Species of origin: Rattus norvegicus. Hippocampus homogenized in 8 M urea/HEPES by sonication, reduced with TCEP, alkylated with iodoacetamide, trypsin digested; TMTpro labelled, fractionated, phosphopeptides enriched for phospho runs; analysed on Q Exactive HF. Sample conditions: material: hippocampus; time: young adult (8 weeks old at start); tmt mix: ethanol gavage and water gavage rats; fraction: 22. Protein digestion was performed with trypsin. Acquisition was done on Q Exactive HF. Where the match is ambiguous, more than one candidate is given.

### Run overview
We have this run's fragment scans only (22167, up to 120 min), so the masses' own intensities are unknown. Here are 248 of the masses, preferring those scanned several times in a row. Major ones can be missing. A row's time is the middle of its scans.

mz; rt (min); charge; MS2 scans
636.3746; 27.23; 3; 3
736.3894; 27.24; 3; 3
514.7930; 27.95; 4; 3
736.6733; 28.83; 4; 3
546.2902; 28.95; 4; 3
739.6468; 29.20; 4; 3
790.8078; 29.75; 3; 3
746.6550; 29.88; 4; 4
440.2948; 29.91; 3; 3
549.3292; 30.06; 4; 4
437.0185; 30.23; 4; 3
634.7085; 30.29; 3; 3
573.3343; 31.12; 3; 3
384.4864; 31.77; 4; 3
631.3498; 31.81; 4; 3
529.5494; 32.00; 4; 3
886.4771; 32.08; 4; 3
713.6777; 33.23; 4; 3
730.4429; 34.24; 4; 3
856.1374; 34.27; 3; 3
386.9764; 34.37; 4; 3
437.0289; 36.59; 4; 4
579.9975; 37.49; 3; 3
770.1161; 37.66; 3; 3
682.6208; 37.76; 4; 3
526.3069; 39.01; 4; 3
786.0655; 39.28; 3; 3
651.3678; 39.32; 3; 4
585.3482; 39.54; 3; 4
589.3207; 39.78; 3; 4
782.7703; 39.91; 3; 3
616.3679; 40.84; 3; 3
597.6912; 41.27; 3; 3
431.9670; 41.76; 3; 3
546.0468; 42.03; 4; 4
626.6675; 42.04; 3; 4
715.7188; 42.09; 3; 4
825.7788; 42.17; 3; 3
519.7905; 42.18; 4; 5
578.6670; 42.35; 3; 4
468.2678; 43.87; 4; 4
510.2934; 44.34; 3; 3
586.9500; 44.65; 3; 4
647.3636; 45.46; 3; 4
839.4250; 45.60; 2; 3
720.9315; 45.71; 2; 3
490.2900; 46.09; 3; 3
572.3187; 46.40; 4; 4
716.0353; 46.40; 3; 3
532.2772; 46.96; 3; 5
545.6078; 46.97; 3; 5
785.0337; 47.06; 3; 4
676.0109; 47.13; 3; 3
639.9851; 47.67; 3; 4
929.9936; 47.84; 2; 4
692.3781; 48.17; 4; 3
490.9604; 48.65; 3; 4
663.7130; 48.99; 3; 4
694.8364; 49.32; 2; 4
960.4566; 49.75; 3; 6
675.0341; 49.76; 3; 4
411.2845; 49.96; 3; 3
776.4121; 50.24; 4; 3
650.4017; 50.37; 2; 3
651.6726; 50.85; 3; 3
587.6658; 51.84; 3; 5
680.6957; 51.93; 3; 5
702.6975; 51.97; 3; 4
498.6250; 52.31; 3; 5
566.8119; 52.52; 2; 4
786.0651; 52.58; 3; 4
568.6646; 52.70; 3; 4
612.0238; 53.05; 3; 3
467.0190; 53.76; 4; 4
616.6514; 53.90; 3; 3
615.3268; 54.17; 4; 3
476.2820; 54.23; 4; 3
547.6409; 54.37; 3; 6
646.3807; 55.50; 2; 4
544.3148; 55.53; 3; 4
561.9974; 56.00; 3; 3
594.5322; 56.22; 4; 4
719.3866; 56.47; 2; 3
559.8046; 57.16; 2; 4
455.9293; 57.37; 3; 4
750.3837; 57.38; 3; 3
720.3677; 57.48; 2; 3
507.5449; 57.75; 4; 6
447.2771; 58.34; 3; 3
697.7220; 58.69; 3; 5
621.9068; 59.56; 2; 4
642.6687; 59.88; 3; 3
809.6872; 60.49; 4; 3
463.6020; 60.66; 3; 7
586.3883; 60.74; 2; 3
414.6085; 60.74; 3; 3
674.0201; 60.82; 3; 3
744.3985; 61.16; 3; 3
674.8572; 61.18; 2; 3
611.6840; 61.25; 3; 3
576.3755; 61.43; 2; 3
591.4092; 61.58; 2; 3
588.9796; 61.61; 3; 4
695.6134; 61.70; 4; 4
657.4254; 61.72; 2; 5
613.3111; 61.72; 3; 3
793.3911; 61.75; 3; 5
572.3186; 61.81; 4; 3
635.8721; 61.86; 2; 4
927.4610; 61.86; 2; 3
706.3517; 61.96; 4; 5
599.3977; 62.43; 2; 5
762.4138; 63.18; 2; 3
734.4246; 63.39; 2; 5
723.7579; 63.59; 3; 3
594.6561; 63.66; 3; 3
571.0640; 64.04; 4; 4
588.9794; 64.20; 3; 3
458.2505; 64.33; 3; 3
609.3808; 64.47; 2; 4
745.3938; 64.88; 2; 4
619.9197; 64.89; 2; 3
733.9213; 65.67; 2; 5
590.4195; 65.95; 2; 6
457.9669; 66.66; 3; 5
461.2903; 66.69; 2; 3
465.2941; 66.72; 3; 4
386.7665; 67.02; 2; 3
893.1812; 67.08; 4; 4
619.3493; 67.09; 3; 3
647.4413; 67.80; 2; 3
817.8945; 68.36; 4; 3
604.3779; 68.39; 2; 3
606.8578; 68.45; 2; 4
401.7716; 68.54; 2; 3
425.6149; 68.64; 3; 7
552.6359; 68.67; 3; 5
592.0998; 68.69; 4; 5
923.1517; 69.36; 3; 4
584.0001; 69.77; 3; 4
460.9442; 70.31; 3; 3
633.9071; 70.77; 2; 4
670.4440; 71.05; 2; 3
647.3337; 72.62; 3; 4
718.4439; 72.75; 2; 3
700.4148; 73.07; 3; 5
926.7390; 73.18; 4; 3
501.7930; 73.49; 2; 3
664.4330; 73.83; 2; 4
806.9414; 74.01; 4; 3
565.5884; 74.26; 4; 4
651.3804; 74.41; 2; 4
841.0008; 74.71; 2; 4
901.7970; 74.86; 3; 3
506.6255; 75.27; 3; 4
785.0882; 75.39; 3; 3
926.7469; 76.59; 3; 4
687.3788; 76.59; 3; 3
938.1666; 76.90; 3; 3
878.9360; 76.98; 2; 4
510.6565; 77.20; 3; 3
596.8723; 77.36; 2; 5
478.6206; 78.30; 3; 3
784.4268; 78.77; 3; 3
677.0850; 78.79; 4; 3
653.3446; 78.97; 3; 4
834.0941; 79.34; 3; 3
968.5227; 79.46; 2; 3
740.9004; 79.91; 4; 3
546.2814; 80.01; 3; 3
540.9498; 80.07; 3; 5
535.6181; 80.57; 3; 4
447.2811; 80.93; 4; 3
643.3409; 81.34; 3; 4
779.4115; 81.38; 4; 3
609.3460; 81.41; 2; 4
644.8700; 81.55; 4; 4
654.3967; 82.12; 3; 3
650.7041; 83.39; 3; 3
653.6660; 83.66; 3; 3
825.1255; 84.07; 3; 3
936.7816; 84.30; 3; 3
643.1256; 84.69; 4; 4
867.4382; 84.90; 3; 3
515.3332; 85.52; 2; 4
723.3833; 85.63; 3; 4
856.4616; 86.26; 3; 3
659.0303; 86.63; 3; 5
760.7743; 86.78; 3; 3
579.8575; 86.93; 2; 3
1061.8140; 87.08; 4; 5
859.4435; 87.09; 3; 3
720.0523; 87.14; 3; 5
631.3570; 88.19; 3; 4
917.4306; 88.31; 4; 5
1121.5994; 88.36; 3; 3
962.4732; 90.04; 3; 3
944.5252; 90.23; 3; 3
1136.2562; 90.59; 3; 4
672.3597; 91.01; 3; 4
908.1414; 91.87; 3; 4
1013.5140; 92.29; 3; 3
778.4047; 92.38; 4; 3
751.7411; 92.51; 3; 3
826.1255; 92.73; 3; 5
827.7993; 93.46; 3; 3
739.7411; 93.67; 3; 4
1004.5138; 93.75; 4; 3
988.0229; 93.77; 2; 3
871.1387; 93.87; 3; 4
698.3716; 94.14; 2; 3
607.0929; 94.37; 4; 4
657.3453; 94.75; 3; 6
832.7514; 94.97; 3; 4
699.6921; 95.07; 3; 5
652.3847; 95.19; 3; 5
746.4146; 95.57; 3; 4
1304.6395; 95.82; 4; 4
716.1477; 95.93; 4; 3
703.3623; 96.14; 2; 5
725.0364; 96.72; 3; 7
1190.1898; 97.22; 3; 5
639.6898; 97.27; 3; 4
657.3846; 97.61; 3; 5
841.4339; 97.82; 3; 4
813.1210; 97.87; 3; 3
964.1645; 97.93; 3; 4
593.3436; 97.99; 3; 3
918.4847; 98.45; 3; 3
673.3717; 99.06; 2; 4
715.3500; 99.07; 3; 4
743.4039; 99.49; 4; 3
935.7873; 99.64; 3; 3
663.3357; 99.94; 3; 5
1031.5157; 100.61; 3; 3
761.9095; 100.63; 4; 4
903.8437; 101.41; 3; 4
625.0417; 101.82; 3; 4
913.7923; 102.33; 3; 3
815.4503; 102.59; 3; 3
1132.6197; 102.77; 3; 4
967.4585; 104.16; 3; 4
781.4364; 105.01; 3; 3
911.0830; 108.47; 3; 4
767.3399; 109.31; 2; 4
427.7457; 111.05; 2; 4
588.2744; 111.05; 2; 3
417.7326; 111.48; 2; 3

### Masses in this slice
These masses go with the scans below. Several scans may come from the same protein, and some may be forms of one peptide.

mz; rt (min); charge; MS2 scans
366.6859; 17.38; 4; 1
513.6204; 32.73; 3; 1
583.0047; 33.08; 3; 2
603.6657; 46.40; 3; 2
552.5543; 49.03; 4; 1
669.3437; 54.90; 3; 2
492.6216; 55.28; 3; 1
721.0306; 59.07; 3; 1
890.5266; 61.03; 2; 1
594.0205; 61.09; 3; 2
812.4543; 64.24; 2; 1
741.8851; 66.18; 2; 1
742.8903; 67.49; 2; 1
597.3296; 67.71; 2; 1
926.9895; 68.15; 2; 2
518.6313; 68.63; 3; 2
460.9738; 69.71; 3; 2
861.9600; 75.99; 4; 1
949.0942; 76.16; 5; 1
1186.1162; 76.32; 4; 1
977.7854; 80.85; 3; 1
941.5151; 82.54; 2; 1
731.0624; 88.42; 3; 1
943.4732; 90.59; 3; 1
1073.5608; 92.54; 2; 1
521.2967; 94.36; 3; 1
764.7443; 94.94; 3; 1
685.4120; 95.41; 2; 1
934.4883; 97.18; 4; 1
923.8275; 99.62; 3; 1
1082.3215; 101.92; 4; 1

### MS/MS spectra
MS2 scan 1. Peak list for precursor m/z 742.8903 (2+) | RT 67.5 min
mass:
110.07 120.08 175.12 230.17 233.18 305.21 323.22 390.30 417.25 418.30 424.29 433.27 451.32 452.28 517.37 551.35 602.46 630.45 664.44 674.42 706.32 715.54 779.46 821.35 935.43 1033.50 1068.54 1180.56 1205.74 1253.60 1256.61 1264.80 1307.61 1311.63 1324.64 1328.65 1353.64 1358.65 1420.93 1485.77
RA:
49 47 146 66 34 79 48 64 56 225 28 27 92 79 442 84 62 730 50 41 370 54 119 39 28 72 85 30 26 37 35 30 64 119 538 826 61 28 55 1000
Candidate: (tmtpro)-FVIDC(cam)EIER, confident
From: Glutamate receptor 4 (Gria4, P19493)
Ions assigned: 120.08 = imm. F; 175.12 = y1; 305.21 = intact tag; 417.25 = y3; 424.29 = a1; 452.28 = b1; 551.35 = b2; 664.44 = b3; 706.32 = y5; 779.46 = b4; 821.35 = y6; 1033.50 = y8; 1068.54 = b6

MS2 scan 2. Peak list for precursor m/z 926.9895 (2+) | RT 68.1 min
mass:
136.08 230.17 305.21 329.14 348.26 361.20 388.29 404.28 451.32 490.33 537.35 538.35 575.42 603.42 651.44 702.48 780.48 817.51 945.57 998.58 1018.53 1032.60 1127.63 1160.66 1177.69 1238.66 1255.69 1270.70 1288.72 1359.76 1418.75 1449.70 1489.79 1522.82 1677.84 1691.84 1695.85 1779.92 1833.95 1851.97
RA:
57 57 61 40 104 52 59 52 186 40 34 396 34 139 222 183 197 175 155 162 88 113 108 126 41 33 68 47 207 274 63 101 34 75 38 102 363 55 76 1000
Candidate: (tmtpro)-VSQTDNSITLEWR, fairly confident
From: Tenascin (Tnc, A0A8I6ARC1)
Ions assigned: 305.21 = intact tag; 361.20 = y2; 404.28 = b1; 1018.53 = y8; 1449.70 = y12

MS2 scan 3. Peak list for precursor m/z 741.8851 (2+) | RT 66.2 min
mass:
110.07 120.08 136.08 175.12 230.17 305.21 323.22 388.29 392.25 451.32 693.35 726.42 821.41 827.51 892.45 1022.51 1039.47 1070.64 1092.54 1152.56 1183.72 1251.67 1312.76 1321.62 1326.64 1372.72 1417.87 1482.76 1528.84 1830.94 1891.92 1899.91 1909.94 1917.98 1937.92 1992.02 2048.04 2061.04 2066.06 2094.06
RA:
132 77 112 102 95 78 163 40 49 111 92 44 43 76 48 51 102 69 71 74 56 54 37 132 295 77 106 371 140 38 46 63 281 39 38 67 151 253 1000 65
Candidate: (tmtpro)-GMLLMEEAER, tentative
From: Elongator complex protein 3 (Elp3, D4ACM1), if the peptide is right
Ions assigned: 175.12 = y1; 305.21 = intact tag; 1482.76 = precursor

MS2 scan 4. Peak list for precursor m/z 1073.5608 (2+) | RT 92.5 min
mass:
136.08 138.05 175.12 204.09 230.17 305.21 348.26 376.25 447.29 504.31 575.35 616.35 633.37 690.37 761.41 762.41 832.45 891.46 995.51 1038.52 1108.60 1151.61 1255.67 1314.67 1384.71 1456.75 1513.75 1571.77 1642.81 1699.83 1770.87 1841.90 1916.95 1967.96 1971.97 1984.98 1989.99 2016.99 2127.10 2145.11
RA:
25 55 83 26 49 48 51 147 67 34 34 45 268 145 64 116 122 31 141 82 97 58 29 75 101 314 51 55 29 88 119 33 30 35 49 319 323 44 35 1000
Candidate: (tmtpro)-AAGADAAYIFEEPFTIR, confident
From: ATP-dependent 6-phosphofructokinase, muscle type (Pfkm, P47858)
Ions assigned: 136.08 = imm. Y; 175.12 = y1; 305.21 = intact tag; 348.26 = a1; 376.25 = b1; 447.29 = b2; 504.31 = b3; 575.35 = b4; 616.35 = y5-NH3; 633.37 = y5; 690.37 = b5; 761.41 = b6; 762.41 = y6; 832.45 = b7; 891.46 = y7; 995.51 = b8; 1038.52 = y8; 1108.60 = b9; 1151.61 = y9; 1255.67 = b10; 1314.67 = y10; 1384.71 = b11; 1456.75 = y12; 1513.75 = b12; 1571.77 = y13; 1642.81 = y14; 1699.83 = y15; 1770.87 = y16

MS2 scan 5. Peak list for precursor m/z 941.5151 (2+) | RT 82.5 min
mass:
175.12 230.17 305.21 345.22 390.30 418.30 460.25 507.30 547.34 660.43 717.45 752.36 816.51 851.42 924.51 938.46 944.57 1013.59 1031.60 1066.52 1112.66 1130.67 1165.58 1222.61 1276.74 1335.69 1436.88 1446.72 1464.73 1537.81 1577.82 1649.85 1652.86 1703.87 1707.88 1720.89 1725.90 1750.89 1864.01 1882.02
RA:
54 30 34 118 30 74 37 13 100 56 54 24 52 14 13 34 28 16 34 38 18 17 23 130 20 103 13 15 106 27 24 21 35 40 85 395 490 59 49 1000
Candidate: (tmtpro)-LEIGVQSVYEDVAR, confident
From: Elongator complex protein 3 (Elp3, D4ACM1)
Ions assigned: 175.12 = y1; 305.21 = intact tag; 345.22 = y3; 390.30 = a1; 418.30 = b1; 460.25 = y4; 547.34 = b2; 660.43 = b3; 717.45 = b4; 752.36 = y6; 816.51 = b5; 851.42 = y7; 938.46 = y8; 944.57 = b6; 1013.59 = b7-H2O; 1031.60 = b7; 1066.52 = y9; 1112.66 = b8-H2O; 1130.67 = b8; 1165.58 = y10; 1222.61 = y11; 1335.69 = y12; 1446.72 = y13-H2O; 1464.73 = y13; 1537.81 = b11; 1882.02 = precursor

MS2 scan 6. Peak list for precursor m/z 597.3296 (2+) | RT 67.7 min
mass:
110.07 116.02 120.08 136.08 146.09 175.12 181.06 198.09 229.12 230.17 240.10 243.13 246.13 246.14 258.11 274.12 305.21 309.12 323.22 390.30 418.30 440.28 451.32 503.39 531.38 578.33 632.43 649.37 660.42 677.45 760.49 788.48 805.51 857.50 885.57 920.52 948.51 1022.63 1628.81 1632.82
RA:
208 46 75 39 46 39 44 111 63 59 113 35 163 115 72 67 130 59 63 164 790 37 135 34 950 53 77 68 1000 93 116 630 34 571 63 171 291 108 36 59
Candidate: (tmtpro)-IIEQC(cam)LN, fairly confident
From: NADH dehydrogenase [ubiquinone] iron-sulfur protein 2, mitochondrial (Ndufs2, Q641Y2)
Ions assigned: 229.12 = y2-NH3; 240.10 = int EQ-H2O; 243.13 = int IE; 246.13 = int C(cam)L-CO; 246.14 = y2; 258.11 = int EQ; 274.12 = int C(cam)L; 305.21 = intact tag; 390.30 = a1; 418.30 = b1; 503.39 = a2; 531.38 = b2; 632.43 = a3; 660.42 = b3; 760.49 = a4; 788.48 = b4; 920.52 = a5; 948.51 = b5

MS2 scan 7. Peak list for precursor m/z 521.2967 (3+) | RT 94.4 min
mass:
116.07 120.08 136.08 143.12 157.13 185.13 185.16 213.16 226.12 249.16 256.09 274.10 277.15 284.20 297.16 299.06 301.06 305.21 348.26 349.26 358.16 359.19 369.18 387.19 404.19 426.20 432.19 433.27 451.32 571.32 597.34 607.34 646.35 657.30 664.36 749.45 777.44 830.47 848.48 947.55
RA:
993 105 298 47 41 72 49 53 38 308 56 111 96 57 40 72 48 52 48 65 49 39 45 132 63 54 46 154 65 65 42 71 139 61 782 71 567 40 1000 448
Candidate: (tmtpro)-QSSGLAVIASDLP, confident
From: Glutamate receptor 4 (Gria4, P19493)
Ions assigned: 116.07 = y1; 157.13 = int LA-CO; 185.13 = int LA; 185.16 = int VI-CO; 213.16 = int VI; 256.09 = int ASD-H2O; 274.10 = int ASD; 284.20 = int LAV; 305.21 = intact tag; 387.19 = int IASD; 433.27 = b1; 607.34 = b3; 646.35 = b4-H2O; 664.36 = b4; 749.45 = a5; 777.44 = b5; 830.47 = b6-H2O; 848.48 = b6; 947.55 = b7

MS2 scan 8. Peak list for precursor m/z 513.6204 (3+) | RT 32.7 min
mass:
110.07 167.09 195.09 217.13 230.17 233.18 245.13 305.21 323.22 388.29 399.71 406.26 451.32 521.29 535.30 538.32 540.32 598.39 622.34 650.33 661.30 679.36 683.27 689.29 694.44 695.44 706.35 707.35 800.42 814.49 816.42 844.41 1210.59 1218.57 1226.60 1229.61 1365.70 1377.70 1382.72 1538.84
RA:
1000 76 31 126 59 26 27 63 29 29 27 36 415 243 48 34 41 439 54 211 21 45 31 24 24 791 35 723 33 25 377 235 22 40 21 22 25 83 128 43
Candidate: (tmtpro)-TDEGHPFK(tmtpro), fairly confident
From: Reticulon-1 (Rtn1, Q64548)
Ions assigned: 110.07 = imm. H; 167.09 = int GH-CO; 195.09 = int GH; 217.13 = int PF-CO; 245.13 = int PF; 305.21 = intact tag; 406.26 = b1; 451.32 = y1; 521.29 = b2; 598.39 = y2; 622.34 = a3; 650.33 = b3; 679.36 = a4; 695.44 = y3; 707.35 = b4; 814.49 = y4-H2O; 816.42 = a5; 844.41 = b5; 1538.84 = precursor

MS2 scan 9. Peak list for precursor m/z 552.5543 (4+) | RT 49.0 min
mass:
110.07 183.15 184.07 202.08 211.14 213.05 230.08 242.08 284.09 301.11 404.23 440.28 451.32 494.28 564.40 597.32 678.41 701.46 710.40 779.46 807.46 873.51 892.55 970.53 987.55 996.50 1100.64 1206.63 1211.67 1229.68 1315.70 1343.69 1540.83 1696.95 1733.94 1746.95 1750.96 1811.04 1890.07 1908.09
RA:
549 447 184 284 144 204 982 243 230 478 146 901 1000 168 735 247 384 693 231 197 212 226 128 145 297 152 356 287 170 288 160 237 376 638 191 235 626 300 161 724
Candidate: (tmtpro)-NDAPLYEINGDHLK(tmtpro), confident
From: Glypican 4 (Gpc4, Q642B0)
Ions assigned: 110.07 = imm. H; 451.32 = y1; 494.28 = y6^2; 564.40 = y2; 701.46 = y3; 873.51 = y5; 970.53 = y6-NH3; 987.55 = y6; 1100.64 = y7; 1211.67 = y8-H2O; 1229.68 = y8

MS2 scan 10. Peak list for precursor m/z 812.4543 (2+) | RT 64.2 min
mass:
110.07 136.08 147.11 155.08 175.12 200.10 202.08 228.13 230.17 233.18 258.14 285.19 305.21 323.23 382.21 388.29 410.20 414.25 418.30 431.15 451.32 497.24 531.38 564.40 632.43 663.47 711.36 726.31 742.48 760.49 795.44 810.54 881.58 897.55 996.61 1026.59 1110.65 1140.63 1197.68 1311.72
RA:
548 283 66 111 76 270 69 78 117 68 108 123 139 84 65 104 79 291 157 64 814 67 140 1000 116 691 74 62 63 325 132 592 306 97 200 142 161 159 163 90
Candidate: AGALNSNDAFVLK(tmtpro), confident
From: Gelsolin (Gsn, Q68FP1)
Ions assigned: 200.10 = b3; 202.08 = int NS; 228.13 = int LN; 305.21 = intact tag; 410.20 = b5-NH3; 431.15 = int NSND; 451.32 = y1; 497.24 = b6-NH3; 564.40 = y2; 663.47 = y3; 726.31 = b8-NH3; 810.54 = y4; 881.58 = y5; 996.61 = y6; 1110.65 = y7; 1197.68 = y8; 1311.72 = y9

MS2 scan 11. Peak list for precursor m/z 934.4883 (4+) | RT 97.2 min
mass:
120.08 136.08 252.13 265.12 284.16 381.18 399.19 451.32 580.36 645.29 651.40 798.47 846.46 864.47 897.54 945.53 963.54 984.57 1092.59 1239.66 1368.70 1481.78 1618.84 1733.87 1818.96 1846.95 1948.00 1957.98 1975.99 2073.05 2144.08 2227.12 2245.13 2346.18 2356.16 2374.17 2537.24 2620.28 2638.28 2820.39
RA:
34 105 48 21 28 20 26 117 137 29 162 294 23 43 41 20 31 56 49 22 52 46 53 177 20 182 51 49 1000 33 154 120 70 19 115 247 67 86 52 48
Candidate: (tmtpro)-TVSGNTVEFELHDLEPATEYTLSVFAEK(tmtpro), confident
From: Tenascin (Tnc, A0A8I6ARC1)
Ions assigned: 120.08 = imm. F; 136.08 = imm. Y; 265.12 = int YT; 399.19 = int EPAT; 451.32 = y1; 580.36 = y2; 651.40 = y3; 798.47 = y4; 846.46 = b6-H2O; 864.47 = b6; 897.54 = y5; 945.53 = b7-H2O; 963.54 = b7; 984.57 = y6; 1092.59 = b8; 1239.66 = b9; 1368.70 = b10; 1481.78 = b11; 1618.84 = b12; 1733.87 = b13; 1818.96 = a14; 1846.95 = b14; 1948.00 = a15; 1957.98 = b15-H2O; 1975.99 = b15; 2073.05 = b16; 2144.08 = b17; 2227.12 = b18-H2O; 2245.13 = b18; 2346.18 = a19; 2356.16 = b19-H2O; 2374.17 = b19; 2537.24 = b20; 2620.28 = b21-H2O; 2638.28 = b21; 2820.39 = b23-H2O

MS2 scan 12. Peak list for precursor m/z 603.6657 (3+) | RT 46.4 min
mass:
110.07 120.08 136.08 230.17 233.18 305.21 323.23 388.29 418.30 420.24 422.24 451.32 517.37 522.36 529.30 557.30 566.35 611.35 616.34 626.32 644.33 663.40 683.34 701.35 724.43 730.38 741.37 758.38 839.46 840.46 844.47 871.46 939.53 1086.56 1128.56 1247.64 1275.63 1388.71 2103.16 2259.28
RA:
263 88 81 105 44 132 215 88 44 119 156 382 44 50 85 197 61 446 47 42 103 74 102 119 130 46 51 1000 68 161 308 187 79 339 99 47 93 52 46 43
Candidate: (tmtpro)-DHSGGIVDIC(cam)K(tmtpro), confident
From: Endoribonuclease LACTB2 (Lactb2, Q561R9)
Ions assigned: 110.07 = imm. H; 305.21 = intact tag; 420.24 = b1; 451.32 = y1; 529.30 = a2; 557.30 = b2; 611.35 = y2; 616.34 = a3; 626.32 = b3-H2O; 644.33 = b3; 683.34 = b4-H2O; 701.35 = b4; 724.43 = y3; 730.38 = a5; 758.38 = b5; 839.46 = y4; 871.46 = b6

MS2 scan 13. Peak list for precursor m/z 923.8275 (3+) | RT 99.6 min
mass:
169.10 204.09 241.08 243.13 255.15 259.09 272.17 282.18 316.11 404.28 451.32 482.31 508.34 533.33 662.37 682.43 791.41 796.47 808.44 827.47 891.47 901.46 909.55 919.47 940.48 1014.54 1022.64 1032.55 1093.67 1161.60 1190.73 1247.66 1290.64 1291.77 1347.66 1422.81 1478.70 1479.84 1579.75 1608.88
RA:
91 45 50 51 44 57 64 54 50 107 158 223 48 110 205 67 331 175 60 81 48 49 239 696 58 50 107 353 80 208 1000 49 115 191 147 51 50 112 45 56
Candidate: (tmtpro)-VEEEQLEEGMTPAILNSLPLPR, confident
From: Sodium/calcium exchanger 3 (Slc8a3, P70549)
Ions assigned: 169.10 = int PA; 241.08 = int EE-H2O; 243.13 = int LE; 255.15 = y2-NH3; 259.09 = int EE; 272.17 = y2; 282.18 = int PAI; 316.11 = int EEG; 404.28 = b1; 482.31 = y4; 533.33 = b2; 662.37 = b3; 682.43 = y6; 791.41 = b4; 796.47 = y7; 891.47 = a5; 901.46 = b5-H2O; 909.55 = y8; 919.47 = b5; 1014.54 = b6-H2O; 1022.64 = y9; 1032.55 = b6; 1093.67 = y10; 1161.60 = b7; 1190.73 = y11; 1290.64 = b8; 1291.77 = y12; 1347.66 = b9; 1422.81 = y13; 1478.70 = b10; 1479.84 = y14; 1579.75 = b11; 1608.88 = y15

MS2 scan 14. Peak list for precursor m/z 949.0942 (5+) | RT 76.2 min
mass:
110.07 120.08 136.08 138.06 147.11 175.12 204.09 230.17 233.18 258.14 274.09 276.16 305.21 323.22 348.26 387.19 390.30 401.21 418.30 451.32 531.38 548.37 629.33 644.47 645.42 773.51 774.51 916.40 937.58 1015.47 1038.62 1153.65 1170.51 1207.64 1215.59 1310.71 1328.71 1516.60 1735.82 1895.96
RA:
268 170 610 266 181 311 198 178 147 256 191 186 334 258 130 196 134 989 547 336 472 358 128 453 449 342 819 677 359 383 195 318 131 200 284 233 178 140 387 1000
Candidate: (tmtpro)-APSHQGPVEPDPMLSFTPVTLQSRPEPSSGDGAPVPEPPK(tmtpro), tentative
From: a variant or close relative of Reticulon-1 (Rtn1, Q64548), if the peptide is right
Ions assigned: 110.07 = imm. H; 120.08 = imm. F; 305.21 = intact tag; 348.26 = a1; 451.32 = y1; 548.37 = y2; 645.42 = y3; 1207.64 = b9; 1310.71 = y10

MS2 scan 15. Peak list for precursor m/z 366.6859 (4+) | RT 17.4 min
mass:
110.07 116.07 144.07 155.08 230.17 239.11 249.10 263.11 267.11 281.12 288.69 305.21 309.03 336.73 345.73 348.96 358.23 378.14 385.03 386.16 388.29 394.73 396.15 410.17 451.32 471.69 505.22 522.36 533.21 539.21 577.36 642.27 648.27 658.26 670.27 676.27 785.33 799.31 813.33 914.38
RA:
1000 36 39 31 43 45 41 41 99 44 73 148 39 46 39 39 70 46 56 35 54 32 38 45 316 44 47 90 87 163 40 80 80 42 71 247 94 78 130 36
Candidate: (ac)-THEEHHEAK(tmtpro), confident
From: ATP-dependent 6-phosphofructokinase, muscle type (Pfkm, P47858)
Ions assigned: 110.07 = imm. H; 116.07 = a1; 144.07 = b1; 239.11 = int HE-CO; 249.10 = int HE-H2O; 263.11 = b2-H2O; 267.11 = int HE; 281.12 = b2; 305.21 = intact tag; 378.14 = int HEE-H2O; 394.73 = y4^2; 396.15 = int HEE; 410.17 = b3; 451.32 = y1; 471.69 = b7^2; 522.36 = y2; 533.21 = int HEEH; 539.21 = b4; 648.27 = a5; 658.26 = b5-H2O; 676.27 = b5; 785.33 = a6; 813.33 = b6

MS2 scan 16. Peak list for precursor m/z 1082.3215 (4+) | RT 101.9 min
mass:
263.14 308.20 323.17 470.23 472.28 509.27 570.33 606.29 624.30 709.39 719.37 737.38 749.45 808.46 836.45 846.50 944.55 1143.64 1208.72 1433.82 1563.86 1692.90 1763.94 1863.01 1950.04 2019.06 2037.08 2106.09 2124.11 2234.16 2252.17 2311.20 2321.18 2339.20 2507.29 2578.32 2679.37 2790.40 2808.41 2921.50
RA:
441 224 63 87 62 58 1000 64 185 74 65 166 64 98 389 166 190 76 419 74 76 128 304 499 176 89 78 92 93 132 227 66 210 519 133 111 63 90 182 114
Candidate: (tmtpro)-SQQQK(tmtpro)PEEEAVSSSQSPAATEIPGPLGSDLVPPLPF, fairly confident
From: Reticulon-1 (Rtn1, Q64548)
Ions assigned: 263.14 = y2; 308.20 = int PPL; 470.23 = int PAATE; 509.27 = int PGPLGS; 570.33 = y5; 1208.72 = b5; 1563.86 = b8; 1692.90 = b9; 1763.94 = b10; 1863.01 = b11; 1950.04 = b12; 2019.06 = b13-H2O; 2037.08 = b13; 2106.09 = b14-H2O; 2124.11 = b14; 2234.16 = b15-H2O; 2252.17 = b15; 2311.20 = a16; 2321.18 = b16-H2O; 2339.20 = b16; 2507.29 = b18; 2578.32 = b19; 2679.37 = b20; 2790.40 = b21-H2O; 2808.41 = b21; 2921.50 = b22

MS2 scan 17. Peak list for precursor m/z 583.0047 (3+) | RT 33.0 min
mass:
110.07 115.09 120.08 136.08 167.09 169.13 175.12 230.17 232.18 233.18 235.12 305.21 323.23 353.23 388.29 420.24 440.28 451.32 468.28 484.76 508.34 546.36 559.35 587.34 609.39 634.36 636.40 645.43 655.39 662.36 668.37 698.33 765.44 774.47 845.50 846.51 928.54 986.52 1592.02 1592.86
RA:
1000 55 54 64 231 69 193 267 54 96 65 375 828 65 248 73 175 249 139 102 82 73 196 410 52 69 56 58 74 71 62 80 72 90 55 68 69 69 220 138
Candidate: (tmtpro)-QLVEAHEQGK(tmtpro), confident
From: Elongator complex protein 3 (Elp3, D4ACM1)
Ions assigned: 110.07 = imm. H; 305.21 = intact tag; 451.32 = y1; 508.34 = y2; 546.36 = b2; 636.40 = y3; 645.43 = b3; 765.44 = y4; 774.47 = b4; 845.50 = b5

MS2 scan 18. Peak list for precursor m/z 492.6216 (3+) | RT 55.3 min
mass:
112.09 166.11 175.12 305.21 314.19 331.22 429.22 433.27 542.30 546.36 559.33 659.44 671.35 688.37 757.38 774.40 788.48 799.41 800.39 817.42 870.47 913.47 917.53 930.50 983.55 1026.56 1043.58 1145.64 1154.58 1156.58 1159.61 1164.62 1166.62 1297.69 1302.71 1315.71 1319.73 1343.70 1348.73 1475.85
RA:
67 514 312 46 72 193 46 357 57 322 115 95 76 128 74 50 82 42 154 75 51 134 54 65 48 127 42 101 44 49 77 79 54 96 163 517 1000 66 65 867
Candidate: (tmtpro)-QLLEELDRR, confident
From: Glutamate receptor 4 (Gria4, P19493)
Ions assigned: 112.09 = imm. R-NH3; 166.11 = y2^2; 175.12 = y1; 305.21 = intact tag; 314.19 = y2-NH3; 331.22 = y2; 429.22 = y3-NH3; 433.27 = b1; 542.30 = y4-NH3; 546.36 = b2; 559.33 = y4; 659.44 = b3; 671.35 = y5-NH3; 688.37 = y5; 788.48 = b4; 799.41 = y6-H2O; 800.39 = y6-NH3; 817.42 = y6; 913.47 = y7-NH3; 917.53 = b5; 930.50 = y7; 1026.56 = y8-NH3; 1043.58 = y8; 1145.64 = b7; 1475.85 = precursor

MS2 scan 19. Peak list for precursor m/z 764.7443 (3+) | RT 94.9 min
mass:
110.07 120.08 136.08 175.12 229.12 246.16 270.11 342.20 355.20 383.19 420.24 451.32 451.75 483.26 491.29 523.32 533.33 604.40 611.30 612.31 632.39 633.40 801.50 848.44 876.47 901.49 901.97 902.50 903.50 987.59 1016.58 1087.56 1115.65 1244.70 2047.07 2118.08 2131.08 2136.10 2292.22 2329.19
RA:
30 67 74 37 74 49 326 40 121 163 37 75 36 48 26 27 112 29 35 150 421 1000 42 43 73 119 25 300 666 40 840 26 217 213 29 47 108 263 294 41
Candidate: (tmtpro)-WWNGIGAVLDFTRPEAR, fairly confident
From: Myogenesis-regulating glycosidase (Myorg, A6IIV2)
Ions assigned: 120.08 = imm. F; 175.12 = y1; 246.16 = y2; 491.29 = b1; 848.44 = b4; 876.47 = y7; 1087.56 = y9-NH3; 2047.07 = b15; 2292.22 = precursor

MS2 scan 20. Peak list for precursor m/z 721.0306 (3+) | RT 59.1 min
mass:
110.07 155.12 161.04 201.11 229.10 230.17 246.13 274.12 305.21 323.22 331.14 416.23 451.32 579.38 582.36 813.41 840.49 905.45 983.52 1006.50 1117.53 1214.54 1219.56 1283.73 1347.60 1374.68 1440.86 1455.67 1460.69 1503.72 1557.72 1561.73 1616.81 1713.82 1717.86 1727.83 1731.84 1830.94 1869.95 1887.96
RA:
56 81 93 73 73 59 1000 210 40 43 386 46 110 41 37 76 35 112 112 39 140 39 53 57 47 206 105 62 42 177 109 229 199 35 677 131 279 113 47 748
Candidate: C(cam)IGITIETRPDYC(cam)MK(tmtpro), confident
From: Elongator complex protein 3 (Elp3, D4ACM1)
Ions assigned: 246.13 = a2; 274.12 = b2; 305.21 = intact tag; 331.14 = b3; 451.32 = y1; 582.36 = y2; 905.45 = y4; 1117.53 = y6; 1374.68 = y8; 1503.72 = y9; 1616.81 = y10; 1717.86 = y11; 1830.94 = y12; 1869.95 = y13-H2O; 1887.96 = y13

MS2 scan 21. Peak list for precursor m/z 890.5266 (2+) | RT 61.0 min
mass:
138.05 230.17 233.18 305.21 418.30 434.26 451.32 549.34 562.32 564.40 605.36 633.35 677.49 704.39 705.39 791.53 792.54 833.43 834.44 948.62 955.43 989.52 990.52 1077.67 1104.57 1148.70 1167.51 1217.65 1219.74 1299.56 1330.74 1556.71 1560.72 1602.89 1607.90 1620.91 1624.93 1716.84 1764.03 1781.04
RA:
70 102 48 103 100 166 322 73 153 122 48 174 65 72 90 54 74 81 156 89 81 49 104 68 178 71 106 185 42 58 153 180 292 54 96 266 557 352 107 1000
Candidate: (tmtpro)-EQAAEGVNLIK(tmtpro), confident
From: Mitochondrial ribosomal protein S22 (Mrps22, Q0D2L2)
Ions assigned: 305.21 = intact tag; 434.26 = b1; 451.32 = y1; 562.32 = b2; 564.40 = y2; 605.36 = a3; 633.35 = b3; 677.49 = y3; 704.39 = b4; 791.53 = y4; 833.43 = b5; 989.52 = b7

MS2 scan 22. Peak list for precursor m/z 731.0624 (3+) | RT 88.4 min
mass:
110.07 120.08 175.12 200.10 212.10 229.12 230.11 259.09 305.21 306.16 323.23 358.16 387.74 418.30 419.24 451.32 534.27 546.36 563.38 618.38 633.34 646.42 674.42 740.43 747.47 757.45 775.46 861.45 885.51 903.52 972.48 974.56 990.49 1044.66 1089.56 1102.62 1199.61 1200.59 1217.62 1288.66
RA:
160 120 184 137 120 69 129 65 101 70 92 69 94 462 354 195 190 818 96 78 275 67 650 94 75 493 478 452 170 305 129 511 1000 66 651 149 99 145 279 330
Candidate: (tmtpro)-LQQTQAQVEEVVDIMR, confident
From: Vesicle-associated membrane protein 1 (Vamp1, Q63666)
Ions assigned: 175.12 = y1; 200.10 = int QA; 212.10 = int QT-H2O; 229.12 = int VE; 230.11 = int QT; 259.09 = int EE; 305.21 = intact tag; 306.16 = y2; 358.16 = int VEE; 418.30 = b1; 419.24 = y3; 534.27 = y4; 546.36 = b2; 633.34 = y5; 646.42 = a3; 674.42 = b3; 747.47 = a4; 757.45 = b4-H2O; 775.46 = b4; 861.45 = y7; 885.51 = b5-H2O; 903.52 = b5; 972.48 = y8-H2O; 974.56 = b6; 990.49 = y8; 1089.56 = y9; 1102.62 = b7; 1199.61 = y10-H2O; 1200.59 = y10-NH3; 1217.62 = y10; 1288.66 = y11

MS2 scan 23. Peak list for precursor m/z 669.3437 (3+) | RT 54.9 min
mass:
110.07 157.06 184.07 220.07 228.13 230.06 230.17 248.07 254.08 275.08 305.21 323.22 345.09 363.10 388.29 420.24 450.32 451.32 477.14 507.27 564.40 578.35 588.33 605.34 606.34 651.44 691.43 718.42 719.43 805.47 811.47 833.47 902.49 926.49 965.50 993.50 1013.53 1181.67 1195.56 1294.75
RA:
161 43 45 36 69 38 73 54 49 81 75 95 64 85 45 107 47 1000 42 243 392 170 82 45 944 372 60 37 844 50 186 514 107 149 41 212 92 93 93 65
Candidate: (tmtpro)-DSVLNC(cam)SDC(cam)SIK(tmtpro), confident
From: Tudor domain-containing protein 7 (Tdrd7, Q9R1R4)
Ions assigned: 220.07 = int C(cam)S-CO; 228.13 = int LN; 230.06 = int C(cam)S-H2O; 248.07 = int C(cam)S; 275.08 = int NC(cam); 305.21 = intact tag; 345.09 = int C(cam)SD-H2O; 363.10 = int C(cam)SD; 420.24 = b1; 451.32 = y1; 477.14 = int NC(cam)SD; 507.27 = b2; 564.40 = y2; 578.35 = a3; 588.33 = b3-H2O; 606.34 = b3; 651.44 = y3; 691.43 = a4; 719.43 = b4; 805.47 = a5; 811.47 = y4; 833.47 = b5; 926.49 = y5; 965.50 = a6; 993.50 = b6; 1013.53 = y6; 1195.56 = b8

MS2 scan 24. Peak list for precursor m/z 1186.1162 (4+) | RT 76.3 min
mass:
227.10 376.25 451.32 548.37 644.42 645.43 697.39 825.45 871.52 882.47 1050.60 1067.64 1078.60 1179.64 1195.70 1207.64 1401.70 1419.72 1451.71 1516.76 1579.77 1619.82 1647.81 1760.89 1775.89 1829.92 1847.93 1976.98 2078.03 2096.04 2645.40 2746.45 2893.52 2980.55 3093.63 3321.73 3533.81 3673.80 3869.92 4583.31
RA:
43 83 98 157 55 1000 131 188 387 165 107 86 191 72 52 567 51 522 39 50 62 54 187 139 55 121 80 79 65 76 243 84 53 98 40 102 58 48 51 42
Candidate: (tmtpro)-APSHQGPVEPDPMLSFTPVTLQSRPEPSSGDGAPVPEPPK(tmtpro), fairly confident
From: a variant or close relative of Reticulon-1 (Rtn1, Q64548)
Ions assigned: 227.10 = int EP; 376.25 = b1; 451.32 = y1; 548.37 = y2; 645.43 = y3; 697.39 = b4; 825.45 = b5; 871.52 = y5; 882.47 = b6; 1050.60 = a8; 1067.64 = y7; 1078.60 = b8; 1179.64 = a9; 1195.70 = y9; 1207.64 = b9; 1401.70 = b11-H2O; 1419.72 = b11; 1516.76 = b12; 1619.82 = a13; 1647.81 = b13; 1760.89 = b14; 1829.92 = b15-H2O; 1847.93 = b15; 1976.98 = b16-H2O; 2078.03 = b17-H2O; 2096.04 = b17

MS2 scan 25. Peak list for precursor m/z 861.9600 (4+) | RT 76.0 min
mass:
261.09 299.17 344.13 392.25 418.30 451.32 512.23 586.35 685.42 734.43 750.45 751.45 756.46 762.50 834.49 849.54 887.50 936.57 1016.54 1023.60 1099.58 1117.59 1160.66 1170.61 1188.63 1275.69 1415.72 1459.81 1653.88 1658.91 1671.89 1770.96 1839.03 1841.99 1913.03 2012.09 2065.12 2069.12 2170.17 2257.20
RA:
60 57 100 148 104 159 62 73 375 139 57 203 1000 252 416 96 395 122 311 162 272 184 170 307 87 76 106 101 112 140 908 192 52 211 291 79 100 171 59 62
Candidate: (tmtpro)-SPPVAMETASTGVAAVPDALDHSSSPTLK(tmtpro), confident
From: Reticulon-1 (Rtn1, Q64548)
Ions assigned: 261.09 = int ME; 299.17 = int GVAA; 392.25 = b1; 451.32 = y1; 512.23 = int PDALD; 586.35 = b3; 685.42 = b4; 756.46 = b5; 762.50 = y4; 849.54 = y5; 887.50 = b6; 936.57 = y6; 1016.54 = b7; 1023.60 = y7; 1099.58 = b8-H2O; 1117.59 = b8; 1160.66 = y8; 1170.61 = b9-H2O; 1188.63 = b9; 1275.69 = y9; 1415.72 = b12-H2O; 1459.81 = y11; 1653.88 = y13-H2O; 1671.89 = y13; 1770.96 = y14; 1841.99 = y15; 1913.03 = y16; 2012.09 = y17; 2069.12 = y18; 2257.20 = y20

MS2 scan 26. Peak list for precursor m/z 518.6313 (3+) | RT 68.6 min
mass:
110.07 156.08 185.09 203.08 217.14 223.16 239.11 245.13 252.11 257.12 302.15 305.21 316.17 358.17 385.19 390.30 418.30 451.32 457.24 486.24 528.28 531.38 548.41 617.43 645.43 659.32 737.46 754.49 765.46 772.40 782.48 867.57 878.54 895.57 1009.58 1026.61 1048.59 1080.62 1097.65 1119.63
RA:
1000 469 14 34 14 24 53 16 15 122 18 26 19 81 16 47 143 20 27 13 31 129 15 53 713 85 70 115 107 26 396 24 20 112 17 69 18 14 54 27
Candidate: (tmtpro)-ILNHIMAVTTH, confident
From: NADH dehydrogenase [ubiquinone] iron-sulfur protein 2, mitochondrial (Ndufs2, Q641Y2)
Ions assigned: 110.07 = imm. H; 156.08 = y1; 203.08 = int MA; 217.14 = int IM-CO; 239.11 = y2-H2O; 245.13 = int IM; 252.11 = int NH; 257.12 = y2; 302.15 = int MAV; 305.21 = intact tag; 316.17 = int IMA; 358.17 = y3; 390.30 = a1; 418.30 = b1; 457.24 = y4; 528.28 = y5; 531.38 = b2; 617.43 = a3; 645.43 = b3; 659.32 = y6; 754.49 = a4; 765.46 = b4-NH3; 772.40 = y7; 782.48 = b4; 867.57 = a5; 878.54 = b5-NH3; 895.57 = b5; 1009.58 = b6-NH3; 1026.61 = b6; 1080.62 = b7-NH3; 1097.65 = b7

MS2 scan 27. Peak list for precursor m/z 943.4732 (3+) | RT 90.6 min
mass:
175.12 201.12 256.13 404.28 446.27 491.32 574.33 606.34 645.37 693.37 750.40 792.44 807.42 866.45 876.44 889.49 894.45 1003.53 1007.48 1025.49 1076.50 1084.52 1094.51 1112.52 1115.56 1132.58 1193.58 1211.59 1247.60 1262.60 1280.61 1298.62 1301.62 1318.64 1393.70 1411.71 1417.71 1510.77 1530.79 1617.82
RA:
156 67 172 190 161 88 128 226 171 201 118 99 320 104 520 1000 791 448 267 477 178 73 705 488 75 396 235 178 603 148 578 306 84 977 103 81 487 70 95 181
Candidate: (tmtpro)-VSN(deam)SGGSMSVSLVADENPFAQSALR, confident
From: Gelsolin (Gsn, Q68FP1)
Ions assigned: 175.12 = y1; 201.12 = int SL; 404.28 = b1; 446.27 = y4; 491.32 = b2; 574.33 = y5; 606.34 = b3; 645.37 = y6; 693.37 = b4; 750.40 = b5; 792.44 = y7; 807.42 = b6; 866.45 = a7; 876.44 = b7-H2O; 889.49 = y8; 894.45 = b7; 1003.53 = y9; 1007.48 = b8-H2O; 1025.49 = b8; 1084.52 = a9; 1094.51 = b9-H2O; 1112.52 = b9; 1115.56 = y10-NH3; 1132.58 = y10; 1193.58 = b10-H2O; 1211.59 = b10; 1247.60 = y11; 1280.61 = b11-H2O; 1298.62 = b11; 1301.62 = y12-NH3; 1318.64 = y12; 1393.70 = b12-H2O; 1411.71 = b12; 1417.71 = y13; 1510.77 = b13; 1530.79 = y14; 1617.82 = y15

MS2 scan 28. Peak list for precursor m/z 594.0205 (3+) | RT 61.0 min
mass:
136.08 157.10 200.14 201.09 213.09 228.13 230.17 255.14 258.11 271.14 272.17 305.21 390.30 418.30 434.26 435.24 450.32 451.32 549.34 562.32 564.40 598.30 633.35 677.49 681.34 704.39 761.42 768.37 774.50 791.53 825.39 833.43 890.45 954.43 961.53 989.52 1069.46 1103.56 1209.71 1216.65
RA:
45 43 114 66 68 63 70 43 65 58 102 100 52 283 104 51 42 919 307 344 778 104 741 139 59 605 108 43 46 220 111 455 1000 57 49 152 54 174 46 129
Same neutral mass as scan 21, in a different charge state and at about the same time. The peaks in common include that scan's b3, b4, b5, b7, y1, y2, y3 and y4.
Candidate: (tmtpro)-EQAAEGVNLIK(tmtpro), confident
From: Mitochondrial ribosomal protein S22 (Mrps22, Q0D2L2)
Ions assigned: 157.10 = int GV; 200.14 = int NL-CO; 201.09 = int AE; 228.13 = int NL; 258.11 = int AEG; 271.14 = int QAA; 305.21 = intact tag; 434.26 = b1; 451.32 = y1; 562.32 = b2; 564.40 = y2; 633.35 = b3; 677.49 = y3; 704.39 = b4; 774.50 = y4-NH3; 791.53 = y4; 833.43 = b5; 890.45 = b6; 961.53 = a7; 989.52 = b7; 1103.56 = b8; 1216.65 = b9

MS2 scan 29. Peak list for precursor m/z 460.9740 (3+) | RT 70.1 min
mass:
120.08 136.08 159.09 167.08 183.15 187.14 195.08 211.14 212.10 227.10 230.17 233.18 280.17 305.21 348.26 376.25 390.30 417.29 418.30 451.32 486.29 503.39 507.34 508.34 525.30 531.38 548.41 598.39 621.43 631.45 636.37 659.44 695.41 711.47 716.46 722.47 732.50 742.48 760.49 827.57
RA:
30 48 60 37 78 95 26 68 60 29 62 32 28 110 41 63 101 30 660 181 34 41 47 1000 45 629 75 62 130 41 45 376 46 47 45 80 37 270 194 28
Candidate: (tmtpro)-LLQTIGK(tmtpro), confident
From: Tyrosine-protein kinase CSK (Csk, P32577)
Ions assigned: 305.21 = intact tag; 390.30 = a1; 418.30 = b1; 451.32 = y1; 503.39 = a2; 508.34 = y2; 531.38 = b2; 621.43 = y3; 631.45 = a3; 659.44 = b3; 722.47 = y4; 732.50 = a4; 742.48 = b4-H2O; 760.49 = b4

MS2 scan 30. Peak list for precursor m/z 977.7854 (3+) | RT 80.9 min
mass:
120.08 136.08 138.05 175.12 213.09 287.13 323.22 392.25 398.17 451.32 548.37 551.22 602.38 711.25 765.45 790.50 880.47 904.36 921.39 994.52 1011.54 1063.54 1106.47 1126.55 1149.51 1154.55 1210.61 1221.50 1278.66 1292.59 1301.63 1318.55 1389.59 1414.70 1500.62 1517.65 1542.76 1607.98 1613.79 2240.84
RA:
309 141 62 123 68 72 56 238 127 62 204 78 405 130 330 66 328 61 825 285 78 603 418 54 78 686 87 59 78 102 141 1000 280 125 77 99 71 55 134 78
Candidate: (tmtpro)-SPLYDNC(cam)FLQAPDGQPLC(cam)TC(cam)DR, confident
From: Exonuclease 3'-5' domain-containing protein 2 (Exd2, B2GUW4)
Ions assigned: 120.08 = imm. F; 136.08 = imm. Y; 175.12 = y1; 213.09 = int PD; 392.25 = b1; 398.17 = int PDGQ; 551.22 = y4; 602.38 = b3; 711.25 = y5; 765.45 = b4; 880.47 = b5; 904.36 = y7-NH3; 921.39 = y7; 994.52 = b6; 1106.47 = y9; 1126.55 = a7; 1154.55 = b7; 1221.50 = y10; 1318.55 = y11; 1389.59 = y12; 1414.70 = b9; 1500.62 = y13-NH3; 1517.65 = y13; 1542.76 = b10; 1613.79 = b11

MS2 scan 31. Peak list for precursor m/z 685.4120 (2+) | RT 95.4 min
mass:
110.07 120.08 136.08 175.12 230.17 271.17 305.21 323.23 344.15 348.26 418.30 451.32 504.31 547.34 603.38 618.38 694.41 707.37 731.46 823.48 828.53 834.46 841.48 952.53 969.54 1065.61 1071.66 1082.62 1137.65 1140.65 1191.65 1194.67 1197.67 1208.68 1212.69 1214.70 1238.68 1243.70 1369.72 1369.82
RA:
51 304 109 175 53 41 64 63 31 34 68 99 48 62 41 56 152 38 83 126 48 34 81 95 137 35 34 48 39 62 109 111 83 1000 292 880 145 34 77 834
Candidate: (tmtpro)-IEFFQLLR, confident
From: Interferon-induced, double-stranded RNA-activated protein kinase (Eif2ak2, Q63184)
Ions assigned: 120.08 = imm. F; 175.12 = y1; 271.17 = y2-NH3; 305.21 = intact tag; 418.30 = b1; 547.34 = b2; 694.41 = b3; 823.48 = y6; 841.48 = b4; 952.53 = y7; 969.54 = b5; 1082.62 = b6; 1369.82 = precursor

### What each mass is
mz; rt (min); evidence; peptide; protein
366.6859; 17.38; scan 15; (ac)-THEEHHEAK(tmtpro); Pfkm
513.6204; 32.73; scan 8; (tmtpro)-TDEGHPFK(tmtpro); Rtn1
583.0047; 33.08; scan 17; (tmtpro)-QLVEAHEQGK(tmtpro); Elp3
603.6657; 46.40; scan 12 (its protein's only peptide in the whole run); (tmtpro)-DHSGGIVDIC(cam)K(tmtpro); Lactb2 (rests on one peptide)
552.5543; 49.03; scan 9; (tmtpro)-NDAPLYEINGDHLK(tmtpro); Gpc4
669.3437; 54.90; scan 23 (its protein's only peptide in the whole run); (tmtpro)-DSVLNC(cam)SDC(cam)SIK(tmtpro); Tdrd7 (rests on one peptide)
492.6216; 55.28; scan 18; (tmtpro)-QLLEELDRR; Gria4
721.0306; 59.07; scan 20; C(cam)IGITIETRPDYC(cam)MK(tmtpro); Elp3
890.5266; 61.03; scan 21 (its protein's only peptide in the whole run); (tmtpro)-EQAAEGVNLIK(tmtpro); Mrps22 (rests on one peptide)
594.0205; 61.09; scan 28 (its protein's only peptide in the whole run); (tmtpro)-EQAAEGVNLIK(tmtpro); Mrps22 (rests on one peptide)
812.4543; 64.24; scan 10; AGALNSNDAFVLK(tmtpro); Gsn
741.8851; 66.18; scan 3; (tmtpro)-GMLLMEEAER (uncertain); Elp3, if the peptide is right
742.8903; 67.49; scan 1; (tmtpro)-FVIDC(cam)EIER; Gria4
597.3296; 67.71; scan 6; (tmtpro)-IIEQC(cam)LN; Ndufs2
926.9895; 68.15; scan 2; (tmtpro)-VSQTDNSITLEWR; Tnc
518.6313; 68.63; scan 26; (tmtpro)-ILNHIMAVTTH; Ndufs2
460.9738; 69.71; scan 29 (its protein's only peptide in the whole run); (tmtpro)-LLQTIGK(tmtpro); Csk (rests on one peptide)
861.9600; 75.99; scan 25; (tmtpro)-SPPVAMETASTGVAAVPDALDHSSSPTLK(tmtpro); Rtn1
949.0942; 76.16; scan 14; (tmtpro)-APSHQGPVEPDPMLSFTPVTLQSRPEPSSGDGAPVPEPPK(tmtpro) (uncertain); a variant or close relative of Rtn1, if the peptide is right
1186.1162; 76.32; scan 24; (tmtpro)-APSHQGPVEPDPMLSFTPVTLQSRPEPSSGDGAPVPEPPK(tmtpro); a variant or close relative of Rtn1
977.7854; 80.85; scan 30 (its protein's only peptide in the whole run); (tmtpro)-SPLYDNC(cam)FLQAPDGQPLC(cam)TC(cam)DR; Exd2 (rests on one peptide)
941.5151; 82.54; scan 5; (tmtpro)-LEIGVQSVYEDVAR; Elp3
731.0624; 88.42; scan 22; (tmtpro)-LQQTQAQVEEVVDIMR; Vamp1
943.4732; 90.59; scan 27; (tmtpro)-VSN(deam)SGGSMSVSLVADENPFAQSALR; Gsn
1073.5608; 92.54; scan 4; (tmtpro)-AAGADAAYIFEEPFTIR; Pfkm
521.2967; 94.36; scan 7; (tmtpro)-QSSGLAVIASDLP; Gria4
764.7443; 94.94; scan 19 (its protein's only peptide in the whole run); (tmtpro)-WWNGIGAVLDFTRPEAR; Myorg (rests on one peptide)
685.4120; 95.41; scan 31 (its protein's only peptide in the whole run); (tmtpro)-IEFFQLLR; Eif2ak2 (rests on one peptide)
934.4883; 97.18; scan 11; (tmtpro)-TVSGNTVEFELHDLEPATEYTLSVFAEK(tmtpro); Tnc
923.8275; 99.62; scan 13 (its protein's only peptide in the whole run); (tmtpro)-VEEEQLEEGMTPAILNSLPLPR; Slc8a3 (rests on one peptide)
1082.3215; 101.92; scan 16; (tmtpro)-SQQQK(tmtpro)PEEEAVSSSQSPAATEIPGPLGSDLVPPLPF; Rtn1

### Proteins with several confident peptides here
- Scans 1, 7 and 18: 3 peptides of Glutamate receptor 4 (Gria4, P19493). These scans cover residues 196-204, 209-217 and 890-902 of its 902 residues.
- Scans 2 and 11: 2 peptides of Tenascin (Tnc, A0A8I6ARC1). These scans cover residues 902-914 and 1845-1872 of its 2202 residues.
- Scans 4 and 15: 2 peptides of ATP-dependent 6-phosphofructokinase, muscle type (Pfkm, P47858). These scans cover residues 2-10 and 587-603 of its 780 residues.
- Scans 5, 17 and 20: 3 peptides of Elongator complex protein 3 (Elp3, D4ACM1). These scans cover residues 25-34, 222-236 and 250-263 of its 554 residues. Scan 3 may belong here too.
- Scans 6 and 26: 2 peptides of NADH dehydrogenase [ubiquinone] iron-sulfur protein 2, mitochondrial (Ndufs2, Q641Y2). These scans cover residues 180-190 and 343-349 of its 463 residues.
- Scans 8, 16, 24 and 25: 4 peptides of Reticulon-1 (Rtn1, Q64548) or of its close relatives. Scan 14 may belong here too.
- Scans 10 and 27: 2 peptides of Gelsolin (Gsn, Q68FP1). These scans cover residues 301-325 and 583-595 of its 780 residues.